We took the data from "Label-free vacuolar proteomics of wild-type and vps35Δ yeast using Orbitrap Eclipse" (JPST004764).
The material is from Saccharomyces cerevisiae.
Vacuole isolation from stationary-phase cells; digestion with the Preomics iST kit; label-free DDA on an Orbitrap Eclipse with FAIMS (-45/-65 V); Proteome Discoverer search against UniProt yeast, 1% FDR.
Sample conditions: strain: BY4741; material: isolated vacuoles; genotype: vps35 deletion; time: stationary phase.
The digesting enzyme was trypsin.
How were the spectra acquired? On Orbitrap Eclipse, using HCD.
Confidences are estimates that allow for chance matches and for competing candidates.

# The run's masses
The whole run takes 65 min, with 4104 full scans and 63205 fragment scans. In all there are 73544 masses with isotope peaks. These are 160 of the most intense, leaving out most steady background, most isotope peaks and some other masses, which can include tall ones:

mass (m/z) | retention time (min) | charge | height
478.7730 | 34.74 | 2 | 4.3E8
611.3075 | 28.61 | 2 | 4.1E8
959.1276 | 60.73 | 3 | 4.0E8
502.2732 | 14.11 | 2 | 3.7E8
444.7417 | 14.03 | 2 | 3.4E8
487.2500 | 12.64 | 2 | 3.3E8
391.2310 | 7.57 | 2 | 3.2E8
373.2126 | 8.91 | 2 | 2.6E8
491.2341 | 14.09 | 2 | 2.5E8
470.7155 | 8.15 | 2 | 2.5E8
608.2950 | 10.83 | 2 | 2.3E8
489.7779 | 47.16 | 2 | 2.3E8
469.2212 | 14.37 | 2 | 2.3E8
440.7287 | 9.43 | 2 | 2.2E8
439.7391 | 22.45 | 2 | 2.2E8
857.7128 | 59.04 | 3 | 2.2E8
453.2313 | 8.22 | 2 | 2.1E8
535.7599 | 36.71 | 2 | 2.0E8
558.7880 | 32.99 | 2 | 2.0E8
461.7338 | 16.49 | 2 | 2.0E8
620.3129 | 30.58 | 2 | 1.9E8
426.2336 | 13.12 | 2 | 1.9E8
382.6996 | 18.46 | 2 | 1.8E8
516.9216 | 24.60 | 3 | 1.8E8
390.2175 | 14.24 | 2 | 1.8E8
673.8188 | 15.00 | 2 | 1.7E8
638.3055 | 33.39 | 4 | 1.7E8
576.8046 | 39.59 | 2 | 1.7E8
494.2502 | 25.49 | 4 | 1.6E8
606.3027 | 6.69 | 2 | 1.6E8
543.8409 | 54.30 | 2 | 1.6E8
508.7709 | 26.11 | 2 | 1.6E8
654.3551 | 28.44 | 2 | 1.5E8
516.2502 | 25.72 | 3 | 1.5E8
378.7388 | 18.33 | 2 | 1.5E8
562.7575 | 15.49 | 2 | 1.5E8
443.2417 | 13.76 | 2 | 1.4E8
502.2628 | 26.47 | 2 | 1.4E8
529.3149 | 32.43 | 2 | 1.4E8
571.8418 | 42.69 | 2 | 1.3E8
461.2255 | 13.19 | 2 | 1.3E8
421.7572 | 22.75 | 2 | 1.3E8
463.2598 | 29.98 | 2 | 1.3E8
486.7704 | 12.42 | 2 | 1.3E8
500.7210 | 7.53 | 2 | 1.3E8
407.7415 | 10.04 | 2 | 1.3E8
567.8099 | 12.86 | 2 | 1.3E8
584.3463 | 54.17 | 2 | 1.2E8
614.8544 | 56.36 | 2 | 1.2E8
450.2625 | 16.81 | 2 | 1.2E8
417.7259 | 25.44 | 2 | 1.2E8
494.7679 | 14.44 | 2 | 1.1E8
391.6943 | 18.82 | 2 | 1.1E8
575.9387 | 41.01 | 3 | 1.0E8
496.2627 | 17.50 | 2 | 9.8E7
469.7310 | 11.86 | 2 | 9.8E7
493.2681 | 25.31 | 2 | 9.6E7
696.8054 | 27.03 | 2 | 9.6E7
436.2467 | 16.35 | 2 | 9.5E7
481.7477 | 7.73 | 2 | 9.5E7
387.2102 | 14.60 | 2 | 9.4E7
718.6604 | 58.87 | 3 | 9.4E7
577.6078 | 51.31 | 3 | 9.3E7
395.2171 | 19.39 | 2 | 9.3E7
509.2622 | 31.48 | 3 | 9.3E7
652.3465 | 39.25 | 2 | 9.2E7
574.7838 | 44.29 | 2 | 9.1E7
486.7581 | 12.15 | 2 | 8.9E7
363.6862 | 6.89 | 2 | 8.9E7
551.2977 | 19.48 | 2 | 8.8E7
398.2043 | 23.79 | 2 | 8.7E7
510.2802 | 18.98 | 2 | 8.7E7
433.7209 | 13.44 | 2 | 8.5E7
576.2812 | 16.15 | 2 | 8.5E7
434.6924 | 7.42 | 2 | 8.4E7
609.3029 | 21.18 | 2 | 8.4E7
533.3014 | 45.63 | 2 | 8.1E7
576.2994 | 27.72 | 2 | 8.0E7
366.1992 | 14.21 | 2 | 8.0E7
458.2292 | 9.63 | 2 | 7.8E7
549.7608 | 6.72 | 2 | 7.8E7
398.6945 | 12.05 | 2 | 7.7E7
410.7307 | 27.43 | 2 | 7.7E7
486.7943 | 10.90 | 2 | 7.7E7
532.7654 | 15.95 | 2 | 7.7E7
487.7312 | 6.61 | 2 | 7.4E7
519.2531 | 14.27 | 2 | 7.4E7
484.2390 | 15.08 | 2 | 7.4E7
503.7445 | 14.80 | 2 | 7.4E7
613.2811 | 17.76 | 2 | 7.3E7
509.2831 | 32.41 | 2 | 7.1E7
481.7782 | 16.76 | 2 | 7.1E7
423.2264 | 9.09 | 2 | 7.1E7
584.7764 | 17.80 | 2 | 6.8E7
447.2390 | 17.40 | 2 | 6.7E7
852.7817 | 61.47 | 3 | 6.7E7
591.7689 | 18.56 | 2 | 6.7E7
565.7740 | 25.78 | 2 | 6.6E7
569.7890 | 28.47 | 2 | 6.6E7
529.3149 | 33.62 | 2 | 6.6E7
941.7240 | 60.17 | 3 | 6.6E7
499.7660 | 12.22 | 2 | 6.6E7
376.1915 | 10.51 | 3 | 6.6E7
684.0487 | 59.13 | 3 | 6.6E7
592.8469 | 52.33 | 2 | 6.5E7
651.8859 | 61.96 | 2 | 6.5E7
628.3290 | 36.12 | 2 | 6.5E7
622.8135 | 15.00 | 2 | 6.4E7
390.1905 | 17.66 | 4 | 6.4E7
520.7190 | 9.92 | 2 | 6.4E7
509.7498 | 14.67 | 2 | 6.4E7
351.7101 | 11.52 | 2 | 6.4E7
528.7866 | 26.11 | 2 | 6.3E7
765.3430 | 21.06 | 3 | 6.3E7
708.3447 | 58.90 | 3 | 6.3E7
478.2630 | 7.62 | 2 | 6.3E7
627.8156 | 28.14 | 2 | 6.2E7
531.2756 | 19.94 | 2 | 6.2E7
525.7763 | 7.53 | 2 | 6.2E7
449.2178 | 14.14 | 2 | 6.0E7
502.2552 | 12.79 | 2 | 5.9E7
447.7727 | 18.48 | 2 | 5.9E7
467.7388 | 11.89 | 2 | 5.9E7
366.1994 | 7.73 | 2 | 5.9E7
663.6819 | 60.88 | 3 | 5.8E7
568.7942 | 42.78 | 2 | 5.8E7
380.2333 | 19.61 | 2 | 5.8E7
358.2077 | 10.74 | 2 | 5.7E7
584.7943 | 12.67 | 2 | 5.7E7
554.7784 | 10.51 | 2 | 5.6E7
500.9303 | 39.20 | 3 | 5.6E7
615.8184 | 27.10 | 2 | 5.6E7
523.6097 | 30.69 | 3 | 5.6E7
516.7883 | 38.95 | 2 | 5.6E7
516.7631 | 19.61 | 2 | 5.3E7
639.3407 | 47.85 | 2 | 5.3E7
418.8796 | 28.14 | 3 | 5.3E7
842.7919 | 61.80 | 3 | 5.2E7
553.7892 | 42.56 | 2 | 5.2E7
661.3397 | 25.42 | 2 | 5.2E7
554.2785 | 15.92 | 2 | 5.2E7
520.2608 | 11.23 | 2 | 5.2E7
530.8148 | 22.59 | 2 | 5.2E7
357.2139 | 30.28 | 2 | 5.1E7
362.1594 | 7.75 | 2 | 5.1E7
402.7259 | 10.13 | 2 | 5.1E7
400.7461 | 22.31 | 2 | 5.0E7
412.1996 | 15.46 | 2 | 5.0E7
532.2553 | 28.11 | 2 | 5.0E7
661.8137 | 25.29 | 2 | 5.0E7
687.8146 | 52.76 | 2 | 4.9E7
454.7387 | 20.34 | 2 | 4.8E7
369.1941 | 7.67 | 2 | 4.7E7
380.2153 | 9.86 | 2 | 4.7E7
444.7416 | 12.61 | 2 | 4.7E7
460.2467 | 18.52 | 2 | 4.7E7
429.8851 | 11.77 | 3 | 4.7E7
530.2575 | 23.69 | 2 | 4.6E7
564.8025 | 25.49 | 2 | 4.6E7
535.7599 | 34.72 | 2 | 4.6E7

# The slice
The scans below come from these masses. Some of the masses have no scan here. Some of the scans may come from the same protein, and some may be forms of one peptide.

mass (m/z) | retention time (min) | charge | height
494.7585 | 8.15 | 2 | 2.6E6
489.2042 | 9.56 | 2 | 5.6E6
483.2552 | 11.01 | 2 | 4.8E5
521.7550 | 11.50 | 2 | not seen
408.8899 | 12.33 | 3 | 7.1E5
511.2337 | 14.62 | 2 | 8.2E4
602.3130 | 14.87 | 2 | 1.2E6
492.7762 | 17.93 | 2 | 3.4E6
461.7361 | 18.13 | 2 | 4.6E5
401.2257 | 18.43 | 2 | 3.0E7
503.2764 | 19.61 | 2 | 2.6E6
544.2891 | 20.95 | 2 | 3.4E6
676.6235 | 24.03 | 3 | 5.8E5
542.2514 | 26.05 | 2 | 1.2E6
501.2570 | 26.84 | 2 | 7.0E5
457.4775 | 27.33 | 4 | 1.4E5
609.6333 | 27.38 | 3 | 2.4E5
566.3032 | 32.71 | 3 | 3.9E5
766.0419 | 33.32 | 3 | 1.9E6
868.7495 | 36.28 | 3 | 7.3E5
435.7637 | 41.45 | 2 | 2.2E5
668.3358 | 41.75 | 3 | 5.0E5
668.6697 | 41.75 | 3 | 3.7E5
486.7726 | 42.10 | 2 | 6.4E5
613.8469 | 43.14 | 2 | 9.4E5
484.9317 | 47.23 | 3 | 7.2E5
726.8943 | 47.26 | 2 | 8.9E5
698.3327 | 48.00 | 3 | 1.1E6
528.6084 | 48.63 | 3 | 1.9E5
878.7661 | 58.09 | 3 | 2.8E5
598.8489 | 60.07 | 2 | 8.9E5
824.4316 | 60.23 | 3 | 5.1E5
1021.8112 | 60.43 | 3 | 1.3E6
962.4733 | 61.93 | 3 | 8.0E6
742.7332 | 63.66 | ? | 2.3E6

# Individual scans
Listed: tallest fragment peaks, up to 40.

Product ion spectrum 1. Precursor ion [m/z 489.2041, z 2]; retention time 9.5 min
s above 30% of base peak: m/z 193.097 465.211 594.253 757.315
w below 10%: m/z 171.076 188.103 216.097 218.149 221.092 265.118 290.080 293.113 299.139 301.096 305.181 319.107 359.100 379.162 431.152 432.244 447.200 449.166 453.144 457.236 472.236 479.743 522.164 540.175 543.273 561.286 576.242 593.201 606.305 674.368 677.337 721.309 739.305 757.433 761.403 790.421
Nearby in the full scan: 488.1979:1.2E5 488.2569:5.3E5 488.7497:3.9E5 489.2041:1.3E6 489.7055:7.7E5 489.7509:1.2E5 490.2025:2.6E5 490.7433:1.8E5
Fragment ions: a2 (193.10), y2 (218.15), b2 (221.09), int YE-CO (265.12), int EC[+57.0215] (290.08), int YE (293.11), int C[+57.0215]SA-H2O (301.10), y3 (305.18), int C[+57.0215]SA (319.11), y6^2+ (379.16), y4-H2O (447.20), int YEC[+57.0215] (453.14), y4 (465.21), int YEC[+57.0215]S (540.18), y5-H2O (576.24), y5 (594.25), y6-H2O (739.31), y6 (757.32)
Best match: GYYEC[+57.0215]SAK
Certainty: 99%

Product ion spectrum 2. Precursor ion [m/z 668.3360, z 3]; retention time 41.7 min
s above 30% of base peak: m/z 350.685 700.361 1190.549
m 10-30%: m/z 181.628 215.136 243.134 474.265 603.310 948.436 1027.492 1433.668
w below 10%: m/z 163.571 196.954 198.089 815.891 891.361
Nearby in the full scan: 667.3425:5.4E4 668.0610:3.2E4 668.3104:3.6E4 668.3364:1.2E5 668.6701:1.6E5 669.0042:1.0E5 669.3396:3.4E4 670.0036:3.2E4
Fragment ions: a2 (215.14), b2 (243.13), y6^2+ (350.69), y4 (474.27), y5 (603.31), y6 (700.36), y14-NH3^2+ (815.89), b9 (1027.49), b10 (1190.55)
Best match: IELSKPDEDYLPEGELR
Certainty: 90%

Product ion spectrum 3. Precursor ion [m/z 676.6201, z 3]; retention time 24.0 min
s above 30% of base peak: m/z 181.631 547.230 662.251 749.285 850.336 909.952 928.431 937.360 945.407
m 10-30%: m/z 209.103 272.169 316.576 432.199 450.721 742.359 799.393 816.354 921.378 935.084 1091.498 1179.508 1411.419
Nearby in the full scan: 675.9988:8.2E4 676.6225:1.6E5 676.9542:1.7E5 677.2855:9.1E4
Fragment ions: y2 (272.17), y3 (432.20), y4 (547.23), y5 (662.25), b6 (742.36), y6 (749.29), b7 (799.39), y7 (850.34), b8 (928.43), y8 (937.36), b9 (1091.50)
Best match: LERDDLGEYSTSDDC[+57.0215]PR
Certainty: 90%

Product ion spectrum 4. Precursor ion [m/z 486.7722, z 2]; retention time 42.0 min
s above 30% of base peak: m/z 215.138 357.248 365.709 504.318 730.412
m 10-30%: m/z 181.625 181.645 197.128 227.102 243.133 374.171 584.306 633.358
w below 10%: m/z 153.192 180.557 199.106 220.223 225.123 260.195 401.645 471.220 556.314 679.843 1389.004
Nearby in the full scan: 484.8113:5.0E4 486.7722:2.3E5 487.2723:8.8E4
Fragment ions: int PE-CO (199.11), a2 (215.14), b2-H2O (225.12), int PE (227.10), b2 (243.13), y2 (260.20), y3 (357.25), y6^2+ (365.71), int PEF (374.17), int PEFP (471.22), y4 (504.32), int PEFPI (584.31), y5 (633.36), y6 (730.41)
Best match: ELPEFPIK
Certainty: 99%

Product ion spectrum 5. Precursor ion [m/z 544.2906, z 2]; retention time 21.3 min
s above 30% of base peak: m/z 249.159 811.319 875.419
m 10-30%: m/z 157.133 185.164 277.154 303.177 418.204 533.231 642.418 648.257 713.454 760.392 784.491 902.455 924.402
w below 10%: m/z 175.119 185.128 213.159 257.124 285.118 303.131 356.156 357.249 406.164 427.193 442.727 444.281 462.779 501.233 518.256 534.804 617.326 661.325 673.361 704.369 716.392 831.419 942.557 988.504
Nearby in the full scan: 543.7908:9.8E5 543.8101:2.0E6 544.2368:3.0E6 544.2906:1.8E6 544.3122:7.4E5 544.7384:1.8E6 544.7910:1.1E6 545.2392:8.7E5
Fragment ions: y1 (175.12), a2 (185.16), b2 (213.16), y6 (673.36), y7 (760.39), y8 (875.42), y9 (988.50)
Best match: VIDSGNDLVR
Certainty: 99%
Looks chimeric with: ALADVVQQDK (2+, m/z 543.79): b2 (185.13), y4 (518.26), y5 (617.33), y6 (716.39), y7 (831.42), y8 (902.46)

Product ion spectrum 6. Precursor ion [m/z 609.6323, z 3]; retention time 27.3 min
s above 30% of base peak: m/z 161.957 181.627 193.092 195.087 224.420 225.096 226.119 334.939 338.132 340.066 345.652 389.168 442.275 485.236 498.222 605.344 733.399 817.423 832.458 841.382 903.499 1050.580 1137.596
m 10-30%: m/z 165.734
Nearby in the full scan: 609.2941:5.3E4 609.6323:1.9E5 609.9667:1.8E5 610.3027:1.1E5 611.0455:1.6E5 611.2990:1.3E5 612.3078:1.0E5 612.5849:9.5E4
Fragment ions: b2 (195.09), int HS (225.10), b7^2+ (345.65), b8^2+ (389.17), y4 (442.28), b10^2+ (498.22), y5 (605.34), y6 (733.40), y7 (832.46), y8 (903.50), y9 (1050.58), y10 (1137.60)
Best match: GHDGSVHSFAVQYPAVR
Certainty: 99%

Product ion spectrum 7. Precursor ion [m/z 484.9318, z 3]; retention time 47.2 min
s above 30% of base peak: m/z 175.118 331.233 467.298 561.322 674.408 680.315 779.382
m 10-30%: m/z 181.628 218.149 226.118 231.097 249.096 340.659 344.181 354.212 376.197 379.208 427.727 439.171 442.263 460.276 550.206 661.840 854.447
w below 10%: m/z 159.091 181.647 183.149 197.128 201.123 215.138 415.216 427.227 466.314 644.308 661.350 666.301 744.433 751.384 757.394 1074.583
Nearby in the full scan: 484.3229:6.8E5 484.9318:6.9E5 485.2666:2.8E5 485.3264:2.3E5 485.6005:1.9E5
Fragment ions: imm(W) (159.09), int LT-H2O (197.13), y2-NH3 (201.12), int LT (215.14), y2 (218.15), int TE (231.10), y3 (331.23), b5^2+ (340.66), int LTE (344.18), b3 (379.21), int TELA (415.22), int HWD (439.17), y4-H2O (442.26), y4 (460.28), y5 (561.32), y11-H2O^2+ (661.35), y11-NH3^2+ (661.84), y6 (674.41), b5 (680.32), a6 (751.38), b6 (779.38), y9 (1074.58)
Best match: LQHWDVLTELAK
Certainty: 99%

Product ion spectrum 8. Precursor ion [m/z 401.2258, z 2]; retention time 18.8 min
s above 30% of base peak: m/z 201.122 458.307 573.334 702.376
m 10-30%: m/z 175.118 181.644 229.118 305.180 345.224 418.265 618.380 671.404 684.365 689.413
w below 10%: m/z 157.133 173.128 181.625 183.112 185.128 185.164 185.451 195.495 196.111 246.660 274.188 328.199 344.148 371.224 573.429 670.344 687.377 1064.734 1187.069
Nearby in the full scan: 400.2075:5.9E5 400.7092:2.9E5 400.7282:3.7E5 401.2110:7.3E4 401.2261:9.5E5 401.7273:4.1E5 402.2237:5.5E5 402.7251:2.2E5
Fragment ions: y1 (175.12), a2 (201.12), b2 (229.12), y3-NH3 (328.20), b3 (344.15), y3 (345.22), y4 (458.31), y5 (573.33), y6-H2O (684.37), y6 (702.38)
Best match: VEDIGIR
Certainty: 99%

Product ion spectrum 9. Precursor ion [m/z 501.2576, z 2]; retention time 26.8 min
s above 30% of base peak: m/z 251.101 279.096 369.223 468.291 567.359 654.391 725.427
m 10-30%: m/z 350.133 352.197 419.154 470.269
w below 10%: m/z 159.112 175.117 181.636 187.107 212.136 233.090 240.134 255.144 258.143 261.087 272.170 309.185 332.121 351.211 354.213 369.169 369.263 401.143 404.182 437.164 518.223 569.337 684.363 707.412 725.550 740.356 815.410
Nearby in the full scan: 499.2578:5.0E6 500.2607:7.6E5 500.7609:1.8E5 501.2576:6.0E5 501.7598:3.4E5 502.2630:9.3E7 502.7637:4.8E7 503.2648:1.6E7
Fragment ions: a2 (159.11), y1 (175.12), b2 (187.11), y2-NH3 (255.14), y2 (272.17), y4 (470.27), y5 (569.34), y6 (684.36), y7 (815.41)
Best match: SVMDVPTPR
Certainty: 60%
Competing matches: SVMDVTPPR, 30%
These differ by one swap of neighbours.

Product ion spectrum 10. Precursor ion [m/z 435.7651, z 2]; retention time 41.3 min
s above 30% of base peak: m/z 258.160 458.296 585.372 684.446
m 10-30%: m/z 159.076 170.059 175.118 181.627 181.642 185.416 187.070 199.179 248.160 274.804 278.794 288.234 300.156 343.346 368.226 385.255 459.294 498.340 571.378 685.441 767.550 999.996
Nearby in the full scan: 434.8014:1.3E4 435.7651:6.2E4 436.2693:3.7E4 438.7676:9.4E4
Fragment ions: y1 (175.12), a2 (258.16), y3-NH3 (368.23), y3 (385.26), y4 (498.34), y5 (585.37), y6 (684.45)
Best match: WVSLPIR
Certainty: 90%

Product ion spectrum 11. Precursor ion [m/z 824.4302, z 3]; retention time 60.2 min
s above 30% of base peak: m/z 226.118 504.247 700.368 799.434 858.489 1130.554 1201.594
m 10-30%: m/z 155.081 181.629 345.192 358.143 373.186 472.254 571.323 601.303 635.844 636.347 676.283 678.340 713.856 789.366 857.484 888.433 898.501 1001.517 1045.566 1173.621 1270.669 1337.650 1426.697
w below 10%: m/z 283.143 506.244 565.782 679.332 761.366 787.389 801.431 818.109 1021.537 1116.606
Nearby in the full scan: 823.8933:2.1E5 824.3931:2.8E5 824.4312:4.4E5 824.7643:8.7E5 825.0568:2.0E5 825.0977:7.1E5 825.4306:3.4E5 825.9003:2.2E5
Fragment ions: int PG (155.08), int APG (226.12), int PME (358.14), int PGAF (373.19), int PGAFV (472.25), y4 (504.25), b9^2+ (565.78), int PGAFVV (571.32), b10^2+ (601.30), y12^2+ (635.84), y12^2+ isotope (636.35), b5 (676.28), b12^2+ (678.34), y6 (700.37), b13^2+ (713.86), a6 (761.37), b14^2+ (787.39), b6 (789.37), y7 (799.43), b7 (888.43), y8 (898.50), b8 (1001.52), y9 (1045.57), y10 (1116.61), b9 (1130.55), y11 (1173.62), b10 (1201.59), y12 (1270.67), b12-H2O (1337.65), b13 (1426.70)
Best match: YNFNHIVIEAPGAFVVPVPMEK
Certainty: 99%

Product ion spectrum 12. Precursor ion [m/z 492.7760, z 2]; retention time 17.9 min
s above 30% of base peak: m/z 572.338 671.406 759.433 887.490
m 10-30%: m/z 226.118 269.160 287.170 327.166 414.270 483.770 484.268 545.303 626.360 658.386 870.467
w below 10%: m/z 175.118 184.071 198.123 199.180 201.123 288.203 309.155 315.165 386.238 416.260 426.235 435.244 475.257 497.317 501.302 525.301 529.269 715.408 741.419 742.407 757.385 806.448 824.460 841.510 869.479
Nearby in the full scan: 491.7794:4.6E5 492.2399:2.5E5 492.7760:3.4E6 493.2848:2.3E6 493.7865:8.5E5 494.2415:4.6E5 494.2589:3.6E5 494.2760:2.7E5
Fragment ions: y1 (175.12), a2 (198.12), b2 (226.12), y2 (288.20), b3-H2O (309.16), b3 (327.17), y3 (416.26), y7-H2O^2+ (435.24), p-H2O^2+ (483.77), y4 (545.30), y5 (658.39), y6-H2O (741.42), y6-NH3 (742.41), y6 (759.43), y7-H2O (869.48), y7-NH3 (870.47), y7 (887.49)
Best match: PQTIEQLR
Certainty: 99%

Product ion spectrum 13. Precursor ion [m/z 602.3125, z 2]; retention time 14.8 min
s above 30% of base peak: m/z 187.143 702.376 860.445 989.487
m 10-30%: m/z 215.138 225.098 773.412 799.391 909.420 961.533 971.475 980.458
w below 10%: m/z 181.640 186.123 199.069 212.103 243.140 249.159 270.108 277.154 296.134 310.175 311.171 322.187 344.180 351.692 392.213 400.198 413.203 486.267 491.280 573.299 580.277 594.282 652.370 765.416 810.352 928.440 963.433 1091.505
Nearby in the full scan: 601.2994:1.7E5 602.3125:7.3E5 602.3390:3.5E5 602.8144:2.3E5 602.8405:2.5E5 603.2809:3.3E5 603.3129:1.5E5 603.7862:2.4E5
Fragment ions: a2 (187.14), int PN (212.10), b2 (215.14), int PNV (311.17), b3 (344.18), y7^2+ (351.69), y4 (392.21), b4-H2O (413.20), y5 (491.28), y7 (702.38), y8 (773.41), y9 (860.45), y10-H2O (971.48), y10 (989.49)
Best match: TIESAPNVSSAK
Certainty: 99%

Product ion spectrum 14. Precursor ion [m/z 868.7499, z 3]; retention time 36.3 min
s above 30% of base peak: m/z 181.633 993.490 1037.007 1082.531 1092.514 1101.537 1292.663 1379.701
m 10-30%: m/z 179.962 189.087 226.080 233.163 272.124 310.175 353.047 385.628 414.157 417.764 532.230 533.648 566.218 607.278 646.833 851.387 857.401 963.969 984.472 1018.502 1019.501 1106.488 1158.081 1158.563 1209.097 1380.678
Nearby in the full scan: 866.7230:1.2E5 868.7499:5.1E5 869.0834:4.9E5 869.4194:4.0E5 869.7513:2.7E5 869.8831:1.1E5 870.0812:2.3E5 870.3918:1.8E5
Fragment ions: b2 (189.09), b3-H2O (272.12), y2 (310.18), b5 (532.23), int PVSDHA (607.28), y11^2+ (646.83), y18-H2O^2+ (984.47), y18^2+ (993.49), y19^2+ (1037.01), y9 (1082.53), y20-NH3^2+ (1092.51), y11 (1292.66), y12 (1379.70)
Best match: STTNQSPVSDHASPISTDQDLIYK
Certainty: 90%

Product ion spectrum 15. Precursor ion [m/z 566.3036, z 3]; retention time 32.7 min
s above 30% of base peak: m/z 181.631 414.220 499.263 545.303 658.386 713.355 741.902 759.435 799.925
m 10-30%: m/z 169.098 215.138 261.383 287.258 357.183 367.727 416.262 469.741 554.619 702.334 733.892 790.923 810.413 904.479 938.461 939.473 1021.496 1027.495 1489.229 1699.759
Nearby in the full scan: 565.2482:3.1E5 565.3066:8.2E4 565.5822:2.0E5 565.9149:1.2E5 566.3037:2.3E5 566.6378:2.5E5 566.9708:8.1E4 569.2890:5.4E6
Relative to scan 12, the neutral mass is about 712.35 Da heavier. Shared peaks include scan 12's y3, y4, y5 and y6. Shifted by that mass: scan 12's b2 to 938.46 (b8 here).
Fragment ions: int TI (215.14), b6^2+ (357.18), y3 (416.26), b8^2+ (469.74), int DLRN (499.26), y4 (545.30), y5 (658.39), b6 (713.36), y12^2+ (741.90), y6 (759.44), b7 (810.41), b8 (938.46), b8 isotope (939.47), b9-H2O (1021.50)
Best match: VDLRNDPQTIEQLR
Certainty: 99%

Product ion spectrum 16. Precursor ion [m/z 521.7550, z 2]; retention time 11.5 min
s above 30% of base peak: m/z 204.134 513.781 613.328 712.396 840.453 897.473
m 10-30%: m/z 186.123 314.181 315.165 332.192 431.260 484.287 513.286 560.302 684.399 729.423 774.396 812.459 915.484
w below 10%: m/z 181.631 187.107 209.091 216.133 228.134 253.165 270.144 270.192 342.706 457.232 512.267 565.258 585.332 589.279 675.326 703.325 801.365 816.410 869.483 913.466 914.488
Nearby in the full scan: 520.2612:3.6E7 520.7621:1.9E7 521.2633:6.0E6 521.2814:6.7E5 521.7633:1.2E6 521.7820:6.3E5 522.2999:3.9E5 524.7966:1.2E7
Fragment ions: b2-H2O (209.09), y8^2+ (457.23), b5-H2O (565.26), y5 (589.28), y6 (703.33), y7 (816.41), y8 (913.47)
Best match: EPLNEESKP
Certainty: 90%

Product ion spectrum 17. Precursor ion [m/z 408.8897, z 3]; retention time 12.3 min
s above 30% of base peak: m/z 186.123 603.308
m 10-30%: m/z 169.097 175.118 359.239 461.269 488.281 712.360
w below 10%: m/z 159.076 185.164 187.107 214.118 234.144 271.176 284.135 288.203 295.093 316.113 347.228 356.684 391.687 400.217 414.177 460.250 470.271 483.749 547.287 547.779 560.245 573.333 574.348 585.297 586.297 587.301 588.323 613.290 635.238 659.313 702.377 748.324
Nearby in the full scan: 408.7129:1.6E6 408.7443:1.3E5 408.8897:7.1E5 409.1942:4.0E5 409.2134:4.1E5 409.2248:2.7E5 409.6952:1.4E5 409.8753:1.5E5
Fragment ions: y2 (234.14), y3 (347.23), y8-NH3^2+ (483.75), y9-H2O^2+ (547.29), y9-NH3^2+ (547.78), b6-NH3 (748.32)
Best match: LQQEHELISK
Certainty: 60%

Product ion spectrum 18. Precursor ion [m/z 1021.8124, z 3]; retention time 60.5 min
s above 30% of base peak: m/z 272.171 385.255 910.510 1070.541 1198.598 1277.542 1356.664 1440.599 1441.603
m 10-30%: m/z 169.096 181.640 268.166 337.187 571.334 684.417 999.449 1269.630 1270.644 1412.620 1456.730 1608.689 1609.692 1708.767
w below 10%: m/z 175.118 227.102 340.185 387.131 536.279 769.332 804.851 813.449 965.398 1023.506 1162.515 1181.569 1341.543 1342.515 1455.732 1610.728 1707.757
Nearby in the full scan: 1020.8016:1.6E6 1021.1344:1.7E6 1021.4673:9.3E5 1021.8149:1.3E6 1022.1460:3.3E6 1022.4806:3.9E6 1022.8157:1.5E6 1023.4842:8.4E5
Fragment ions: int PA (169.10), y1 (175.12), int PE (227.10), int PAV (268.17), y2 (272.17), int PEL (340.19), y3 (385.26), int C[+57.0215]PE (387.13), y4 (571.33), y5 (684.42), b13^2+ (769.33), b14^2+ (804.85), y7 (910.51), b9 (999.45), y8 (1070.54), b10 (1162.52), y9-NH3 (1181.57), y9 (1198.60), y10 (1269.63), y10 isotope (1270.64), b11 (1277.54), y11 (1356.66), b12 (1440.60), b12 isotope (1441.60), y12 (1455.73), y12 isotope (1456.73), b14 (1608.69), b14 isotope (1609.69), b15 (1707.76), b15 isotope (1708.77)
Best match: VNDFDISHAYDYPAVSAQC[+57.0215]PELWIPR
Certainty: 99%

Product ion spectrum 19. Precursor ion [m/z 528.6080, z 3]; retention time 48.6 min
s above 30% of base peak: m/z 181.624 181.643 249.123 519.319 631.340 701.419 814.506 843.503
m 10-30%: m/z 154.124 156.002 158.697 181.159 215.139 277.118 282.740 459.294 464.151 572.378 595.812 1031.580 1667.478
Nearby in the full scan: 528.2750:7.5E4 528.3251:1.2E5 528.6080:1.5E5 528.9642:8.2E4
Fragment ions: none
Best match: no peptide assigned

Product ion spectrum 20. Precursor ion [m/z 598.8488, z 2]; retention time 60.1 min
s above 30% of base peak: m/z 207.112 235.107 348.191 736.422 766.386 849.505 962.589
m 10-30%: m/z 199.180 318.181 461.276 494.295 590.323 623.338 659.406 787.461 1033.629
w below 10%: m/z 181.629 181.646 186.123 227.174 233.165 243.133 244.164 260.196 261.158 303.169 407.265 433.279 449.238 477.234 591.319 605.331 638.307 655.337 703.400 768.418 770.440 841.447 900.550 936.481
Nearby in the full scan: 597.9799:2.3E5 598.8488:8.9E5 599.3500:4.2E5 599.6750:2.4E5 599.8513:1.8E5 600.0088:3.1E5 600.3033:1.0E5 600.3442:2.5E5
Fragment ions: int IL-CO (199.18), a2 (207.11), int IL (227.17), int FI-CO (233.17), b2 (235.11), int LE (243.13), y2 (260.20), int FI (261.16), y5-H2O^2+ (303.17), b3 (348.19), y3 (407.27), a4 (433.28), b4 (461.28), int LESF (477.23), y4 (494.30), y5-H2O (605.33), y5 (623.34), b6 (703.40), y6 (736.42), y7 (849.51), y8 (962.59), y9 (1033.63)
Best match: YAILLESFIK
Certainty: 99%

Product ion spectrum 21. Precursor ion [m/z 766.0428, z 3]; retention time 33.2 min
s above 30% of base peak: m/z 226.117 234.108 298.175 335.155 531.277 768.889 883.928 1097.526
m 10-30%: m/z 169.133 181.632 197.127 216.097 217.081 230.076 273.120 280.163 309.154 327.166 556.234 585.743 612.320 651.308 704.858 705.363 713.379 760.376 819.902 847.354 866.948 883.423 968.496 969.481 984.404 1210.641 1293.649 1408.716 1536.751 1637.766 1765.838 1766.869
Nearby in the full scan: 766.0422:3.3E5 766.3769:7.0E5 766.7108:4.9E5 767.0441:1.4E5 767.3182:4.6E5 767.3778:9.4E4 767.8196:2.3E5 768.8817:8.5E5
Fragment ions: int PV-CO (169.13), int PV (197.13), y2-H2O (216.10), y2-NH3 (217.08), int PQ (226.12), b2 (230.08), y2 (234.11), int PVT-H2O (280.16), int PVT (298.18), int PQT-H2O (309.15), int PQT (327.17), y3 (335.16), y5 (531.28), b5 (556.23), b6-H2O (651.31), b15^2+ (883.42), b15^2+ isotope (883.93), b14 (1637.77), b15 (1765.84)
Best match: NDPQTIEQLRQEGQQPVTSQ
Certainty: 90%

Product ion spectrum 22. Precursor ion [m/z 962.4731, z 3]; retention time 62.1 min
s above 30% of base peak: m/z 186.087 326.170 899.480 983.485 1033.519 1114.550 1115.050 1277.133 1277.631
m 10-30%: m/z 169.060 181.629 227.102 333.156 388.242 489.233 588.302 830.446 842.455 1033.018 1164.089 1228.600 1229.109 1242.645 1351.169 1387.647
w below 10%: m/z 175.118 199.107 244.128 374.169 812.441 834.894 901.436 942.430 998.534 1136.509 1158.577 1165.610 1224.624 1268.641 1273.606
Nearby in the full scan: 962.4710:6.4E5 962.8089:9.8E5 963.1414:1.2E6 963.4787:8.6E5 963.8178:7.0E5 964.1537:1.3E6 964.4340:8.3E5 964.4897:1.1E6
Fragment ions: b2-NH3 (169.06), y1 (175.12), b2 (186.09), int PT (199.11), int PE (227.10), int PEV (326.17), b3 (333.16), int FPE (374.17), y3 (388.24), int PEVY (489.23), int PEVYV (588.30), y7-H2O (812.44), y7 (830.45), y14^2+ (834.89), y17^2+ (983.49), y18^2+ (1033.02), y18^2+ isotope (1033.52), y19^2+ (1114.55), y19^2+ isotope (1115.05), y20^2+ (1164.09), y21^2+ (1228.60), y21^2+ isotope (1229.11), y22^2+ (1277.13), y22^2+ isotope (1277.63)
Best match: GQFPEVYVPTVFENYVADVEVDGRR
Certainty: 90%

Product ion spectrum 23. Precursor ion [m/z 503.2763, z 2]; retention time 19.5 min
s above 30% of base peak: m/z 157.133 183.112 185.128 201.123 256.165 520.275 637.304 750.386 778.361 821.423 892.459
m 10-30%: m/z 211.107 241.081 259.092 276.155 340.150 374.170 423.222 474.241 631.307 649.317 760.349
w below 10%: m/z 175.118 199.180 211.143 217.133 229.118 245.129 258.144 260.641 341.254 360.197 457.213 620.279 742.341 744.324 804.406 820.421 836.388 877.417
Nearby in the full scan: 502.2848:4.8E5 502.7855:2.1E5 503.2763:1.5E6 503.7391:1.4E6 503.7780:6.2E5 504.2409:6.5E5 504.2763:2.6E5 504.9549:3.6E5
Fragment ions: a2 (157.13), y1 (175.12), b2 (185.13), b3 (256.17), y3 (360.20), y4-NH3 (457.21), y4 (474.24), y5-NH3 (620.28), y5 (637.30), y6 (750.39), y7 (821.42), y8 (892.46)
Best match: LAALYNNAR
Certainty: 99%

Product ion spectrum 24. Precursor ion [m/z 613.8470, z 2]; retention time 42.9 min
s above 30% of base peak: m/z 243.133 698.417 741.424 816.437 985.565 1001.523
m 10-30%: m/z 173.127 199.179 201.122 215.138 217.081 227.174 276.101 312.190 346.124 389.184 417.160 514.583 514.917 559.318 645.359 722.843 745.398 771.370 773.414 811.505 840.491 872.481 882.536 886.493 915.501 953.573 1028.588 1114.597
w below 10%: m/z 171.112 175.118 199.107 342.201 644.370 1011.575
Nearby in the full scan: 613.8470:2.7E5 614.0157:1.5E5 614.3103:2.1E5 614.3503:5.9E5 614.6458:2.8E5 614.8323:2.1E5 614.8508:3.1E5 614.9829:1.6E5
Fragment ions: a2 (171.11), b2 (199.11), b3 (312.19), y6 (559.32), y7 (745.40), y8 (816.44), y9 (915.50), y10 (1028.59)
Best match: TPLVAWGAGLNK
Certainty: 90%

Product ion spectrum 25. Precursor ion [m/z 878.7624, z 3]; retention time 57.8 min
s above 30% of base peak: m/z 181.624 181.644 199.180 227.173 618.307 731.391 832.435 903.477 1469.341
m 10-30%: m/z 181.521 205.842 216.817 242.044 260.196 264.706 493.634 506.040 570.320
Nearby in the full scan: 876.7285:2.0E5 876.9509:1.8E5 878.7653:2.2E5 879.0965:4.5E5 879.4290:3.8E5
Fragment ions: a2 (199.18), b2 (227.17), y2 (260.20), y5 (618.31), y6 (731.39), y7 (832.44), y8 (903.48)
Best match: LLISDVSGVVEM[+15.9949]NDENATIDENLK
Certainty: 90%

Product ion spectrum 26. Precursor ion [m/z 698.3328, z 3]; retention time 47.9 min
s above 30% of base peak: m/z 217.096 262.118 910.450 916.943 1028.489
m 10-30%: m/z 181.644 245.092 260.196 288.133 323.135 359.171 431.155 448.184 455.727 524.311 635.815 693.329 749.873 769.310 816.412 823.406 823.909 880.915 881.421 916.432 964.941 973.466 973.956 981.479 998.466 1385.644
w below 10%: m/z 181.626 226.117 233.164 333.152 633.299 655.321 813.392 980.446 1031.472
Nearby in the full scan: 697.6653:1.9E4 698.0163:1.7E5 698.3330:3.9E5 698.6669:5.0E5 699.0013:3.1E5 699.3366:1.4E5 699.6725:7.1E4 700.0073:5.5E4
Fragment ions: b2-NH3 (245.09), y2 (260.20), b2 (262.12), b3 (333.15), b4-NH3 (431.16), b4 (448.18), y4 (524.31), y10^2+ (635.82), y11^2+ (693.33), y12^2+ (749.87), y6 (816.41), y13^2+ (823.41), y13^2+ isotope (823.91), y14^2+ (880.92), y14^2+ isotope (881.42), y15^2+ (916.43), b16-H2O^2+ (964.94), y16^2+ (973.47), b16^2+ (973.96), y8 (1028.49), y11 (1385.64)
Best match: FNADFIDNKPDYETYIK
Certainty: 99%

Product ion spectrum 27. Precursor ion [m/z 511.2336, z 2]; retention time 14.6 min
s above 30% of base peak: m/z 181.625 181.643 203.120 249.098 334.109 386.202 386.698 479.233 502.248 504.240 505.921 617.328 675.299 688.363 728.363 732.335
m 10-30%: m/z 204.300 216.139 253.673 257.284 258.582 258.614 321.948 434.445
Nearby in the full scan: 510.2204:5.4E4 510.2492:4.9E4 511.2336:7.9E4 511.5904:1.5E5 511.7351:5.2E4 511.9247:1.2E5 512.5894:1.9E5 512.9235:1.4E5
Fragment ions: b3 (334.11), p-CH4SO^2+ (479.23), y4 (504.24), y5 (617.33), y6 (688.36)
Best match: DAM[+15.9949]ALEEAR
Certainty: 90%

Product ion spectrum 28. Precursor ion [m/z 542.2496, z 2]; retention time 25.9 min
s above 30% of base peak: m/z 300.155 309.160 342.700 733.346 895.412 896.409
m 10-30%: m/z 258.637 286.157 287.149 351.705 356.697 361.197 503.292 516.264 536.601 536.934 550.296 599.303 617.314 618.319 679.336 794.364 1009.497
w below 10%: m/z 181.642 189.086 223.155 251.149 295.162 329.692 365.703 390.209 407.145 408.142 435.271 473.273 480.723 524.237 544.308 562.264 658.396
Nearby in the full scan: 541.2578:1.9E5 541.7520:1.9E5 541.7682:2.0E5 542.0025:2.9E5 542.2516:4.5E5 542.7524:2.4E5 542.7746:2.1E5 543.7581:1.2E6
Fragment ions: b2 (189.09), y3 (435.27), y4 (550.30), y5 (679.34), y6 (794.36), y7 (895.41)
Best match: STTDEDLFR
Certainty: 99%
Looks chimeric with: HIQHTIYDDLTNR (3+, m/z 542.60): b2 (251.15), y3 (390.21), y4 (503.29), b4 (516.26), b5 (617.31), y5 (618.32), y6 (733.35), y7 (896.41), y8 (1009.50)

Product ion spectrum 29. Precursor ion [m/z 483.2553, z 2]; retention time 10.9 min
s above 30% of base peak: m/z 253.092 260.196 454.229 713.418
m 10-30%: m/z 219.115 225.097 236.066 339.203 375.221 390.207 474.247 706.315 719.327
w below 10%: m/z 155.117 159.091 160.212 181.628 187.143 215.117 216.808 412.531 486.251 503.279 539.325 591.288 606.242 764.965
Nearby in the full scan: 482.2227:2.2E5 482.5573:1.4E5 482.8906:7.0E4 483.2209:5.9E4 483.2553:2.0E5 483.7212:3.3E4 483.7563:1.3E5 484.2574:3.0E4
Fragment ions: a2 (225.10), b2 (253.09), y2 (260.20), int PIQ (339.20), y3 (375.22), int PIQD (454.23), p-H2O^2+ (474.25), y4-NH3 (486.25), y4 (503.28), b5 (591.29), b6 (706.32), y6 (713.42)
Best match: DHPIQDIK
Certainty: 99%

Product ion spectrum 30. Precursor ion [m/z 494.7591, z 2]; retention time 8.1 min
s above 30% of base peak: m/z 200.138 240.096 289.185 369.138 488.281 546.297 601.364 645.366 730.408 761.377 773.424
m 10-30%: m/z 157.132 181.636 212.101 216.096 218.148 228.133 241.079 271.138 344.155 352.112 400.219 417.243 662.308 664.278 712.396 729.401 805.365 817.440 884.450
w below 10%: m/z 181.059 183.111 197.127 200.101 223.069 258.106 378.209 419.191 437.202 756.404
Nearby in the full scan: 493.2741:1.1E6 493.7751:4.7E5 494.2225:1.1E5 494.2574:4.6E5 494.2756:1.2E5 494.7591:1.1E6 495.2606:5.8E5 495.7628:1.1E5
Fragment ions: int AQ (200.10), y2-H2O (200.14), y2 (218.15), b2-H2O (240.10), b2-NH3 (241.08), b2 (258.11), int AQA (271.14), y3 (289.19), b3-H2O (369.14), y4-NH3 (400.22), y4 (417.24), y5 (488.28), y6 (601.36), y7-H2O (712.40), y7 (730.41)
Best match: EQEIAQAAK isolated at M+1
Certainty: 90%

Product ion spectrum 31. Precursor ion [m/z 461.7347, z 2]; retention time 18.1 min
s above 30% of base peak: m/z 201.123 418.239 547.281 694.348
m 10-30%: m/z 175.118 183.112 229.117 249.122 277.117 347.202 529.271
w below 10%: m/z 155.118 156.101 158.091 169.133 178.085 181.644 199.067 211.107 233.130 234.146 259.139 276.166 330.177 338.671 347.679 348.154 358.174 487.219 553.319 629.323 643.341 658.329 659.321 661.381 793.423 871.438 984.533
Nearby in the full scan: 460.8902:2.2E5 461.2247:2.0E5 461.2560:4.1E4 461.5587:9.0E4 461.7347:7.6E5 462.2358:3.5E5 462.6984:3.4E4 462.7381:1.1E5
Fragment ions: y1-NH3 (158.09), y1 (175.12), a2 (201.12), b2-H2O (211.11), b2 (229.12), int FE-CO (249.12), y2-NH3 (259.14), y2 (276.17), int FE (277.12), y3-NH3 (330.18), y6-H2O^2+ (338.67), y3 (347.20), y6^2+ (347.68), int FEA (348.15), b3-H2O (358.17), y4 (418.24), b4-H2O (487.22), y5-H2O (529.27), y5 (547.28), y6 (694.35), y7 (793.42)
Best match: EVFEAATR
Certainty: 99%

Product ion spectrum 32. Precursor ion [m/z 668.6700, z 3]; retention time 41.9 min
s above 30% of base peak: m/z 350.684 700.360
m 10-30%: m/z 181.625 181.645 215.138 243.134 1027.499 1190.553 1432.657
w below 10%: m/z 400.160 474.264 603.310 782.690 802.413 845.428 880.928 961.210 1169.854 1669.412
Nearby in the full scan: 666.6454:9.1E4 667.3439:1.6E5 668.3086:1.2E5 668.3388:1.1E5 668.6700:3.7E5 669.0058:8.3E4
Fragment ions: a2 (215.14), b2 (243.13), y6^2+ (350.68), y4 (474.26), y5 (603.31), y6 (700.36), y15^2+ (880.93), b9 (1027.50), b10 (1190.55), y12 (1432.66)
Best match: IELSKPDEDYLPEGELR isolated at M+1
Certainty: 90%

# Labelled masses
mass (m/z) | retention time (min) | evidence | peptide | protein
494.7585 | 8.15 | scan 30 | EQEIAQAAK isolated at M+1 | GGA2
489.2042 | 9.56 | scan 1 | GYYEC[+57.0215]SAK | RHO1
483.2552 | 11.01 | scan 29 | DHPIQDIK | RSC1
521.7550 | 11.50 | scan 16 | EPLNEESKP | MIA40
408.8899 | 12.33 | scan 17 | LQQEHELISK (uncertain) | TDA10, if the peptide is right
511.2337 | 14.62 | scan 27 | DAM[+15.9949]ALEEAR | TRA1
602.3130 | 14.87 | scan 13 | TIESAPNVSSAK | MIA40
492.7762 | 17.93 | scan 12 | PQTIEQLR | RHO1
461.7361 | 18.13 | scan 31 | EVFEAATR | RHO1
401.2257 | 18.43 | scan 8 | VEDIGIR | TRA1
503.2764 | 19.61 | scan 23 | LAALYNNAR | MCD4
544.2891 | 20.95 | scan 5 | VIDSGNDLVR | RSC1
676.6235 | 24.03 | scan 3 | LERDDLGEYSTSDDC[+57.0215]PR | RSC1
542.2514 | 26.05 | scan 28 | STTDEDLFR | TRA1
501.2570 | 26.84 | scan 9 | SVMDVPTPR (uncertain) | TRA1, if the peptide is right
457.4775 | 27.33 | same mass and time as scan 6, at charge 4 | GHDGSVHSFAVQYPAVR | TRA1
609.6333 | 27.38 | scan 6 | GHDGSVHSFAVQYPAVR | TRA1
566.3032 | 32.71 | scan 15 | VDLRNDPQTIEQLR | RHO1
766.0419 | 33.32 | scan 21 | NDPQTIEQLRQEGQQPVTSQ | RHO1
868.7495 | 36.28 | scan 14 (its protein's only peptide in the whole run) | STTNQSPVSDHASPISTDQDLIYK | ACF4 (rests on one peptide)
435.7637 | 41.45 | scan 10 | WVSLPIR | TRA1
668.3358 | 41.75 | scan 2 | IELSKPDEDYLPEGELR | RSC1
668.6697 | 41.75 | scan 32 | IELSKPDEDYLPEGELR isolated at M+1 | RSC1
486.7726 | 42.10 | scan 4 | ELPEFPIK | RSN1
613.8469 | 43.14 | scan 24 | TPLVAWGAGLNK | MCD4
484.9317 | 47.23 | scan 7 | LQHWDVLTELAK | TRA1
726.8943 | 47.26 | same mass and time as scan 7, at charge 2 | LQHWDVLTELAK | TRA1
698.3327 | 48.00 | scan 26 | FNADFIDNKPDYETYIK | TRA1
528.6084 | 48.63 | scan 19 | unknown | -
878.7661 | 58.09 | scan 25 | LLISDVSGVVEM[+15.9949]NDENATIDENLK | RSN1
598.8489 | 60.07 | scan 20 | YAILLESFIK | RSC1
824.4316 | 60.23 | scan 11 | YNFNHIVIEAPGAFVVPVPMEK | RSC1
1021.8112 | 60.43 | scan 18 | VNDFDISHAYDYPAVSAQC[+57.0215]PELWIPR | RSN1
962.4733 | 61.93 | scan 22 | GQFPEVYVPTVFENYVADVEVDGRR | RHO1
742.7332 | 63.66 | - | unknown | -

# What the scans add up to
- Scans 1, 12, 15, 21, 22 and 31: 6 peptides of GTP-binding protein RHO1 (RHO1, P06780). These scans cover residues 33-57, 124-147, 160-167 and 174-181 of its 209 residues.
- Scans 2, 3, 5, 11, 20, 29 and 32: 6 peptides of Chromatin structure-remodeling complex subunit RSC1 (RSC1, P53236). These scans cover residues 97-106, 341-357, 437-444, 555-571, 720-741 and 792-801 of its 928 residues.
- Scans 4, 18 and 25: 3 peptides of Uncharacterized protein RSN1 (RSN1, Q03516). These scans cover residues 742-749, 848-873 and 881-904 of its 953 residues.
- Scans 6, 7, 8, 10, 26, 27 and 28: 7 peptides of SAGA complex/NuA4 acetyltransferase complex subunit TRA1 (TRA1, P38811). These scans cover residues 2297-2305, 2426-2432, 2740-2751, 2828-2834, 3239-3247, 3296-3312 and 3395-3411 of its 3744 residues. Scan 9 may belong here too.
- Scans 13 and 16: 2 peptides of Mitochondrial intermembrane space import and assembly protein 40 (MIA40, P36046). These scans cover residues 369-380 and 395-403 of its 403 residues.
- Scans 23 and 24: 2 peptides of GPI ethanolamine phosphate transferase 1 (MCD4, P36051). These scans cover residues 290-301 and 365-373 of its 919 residues.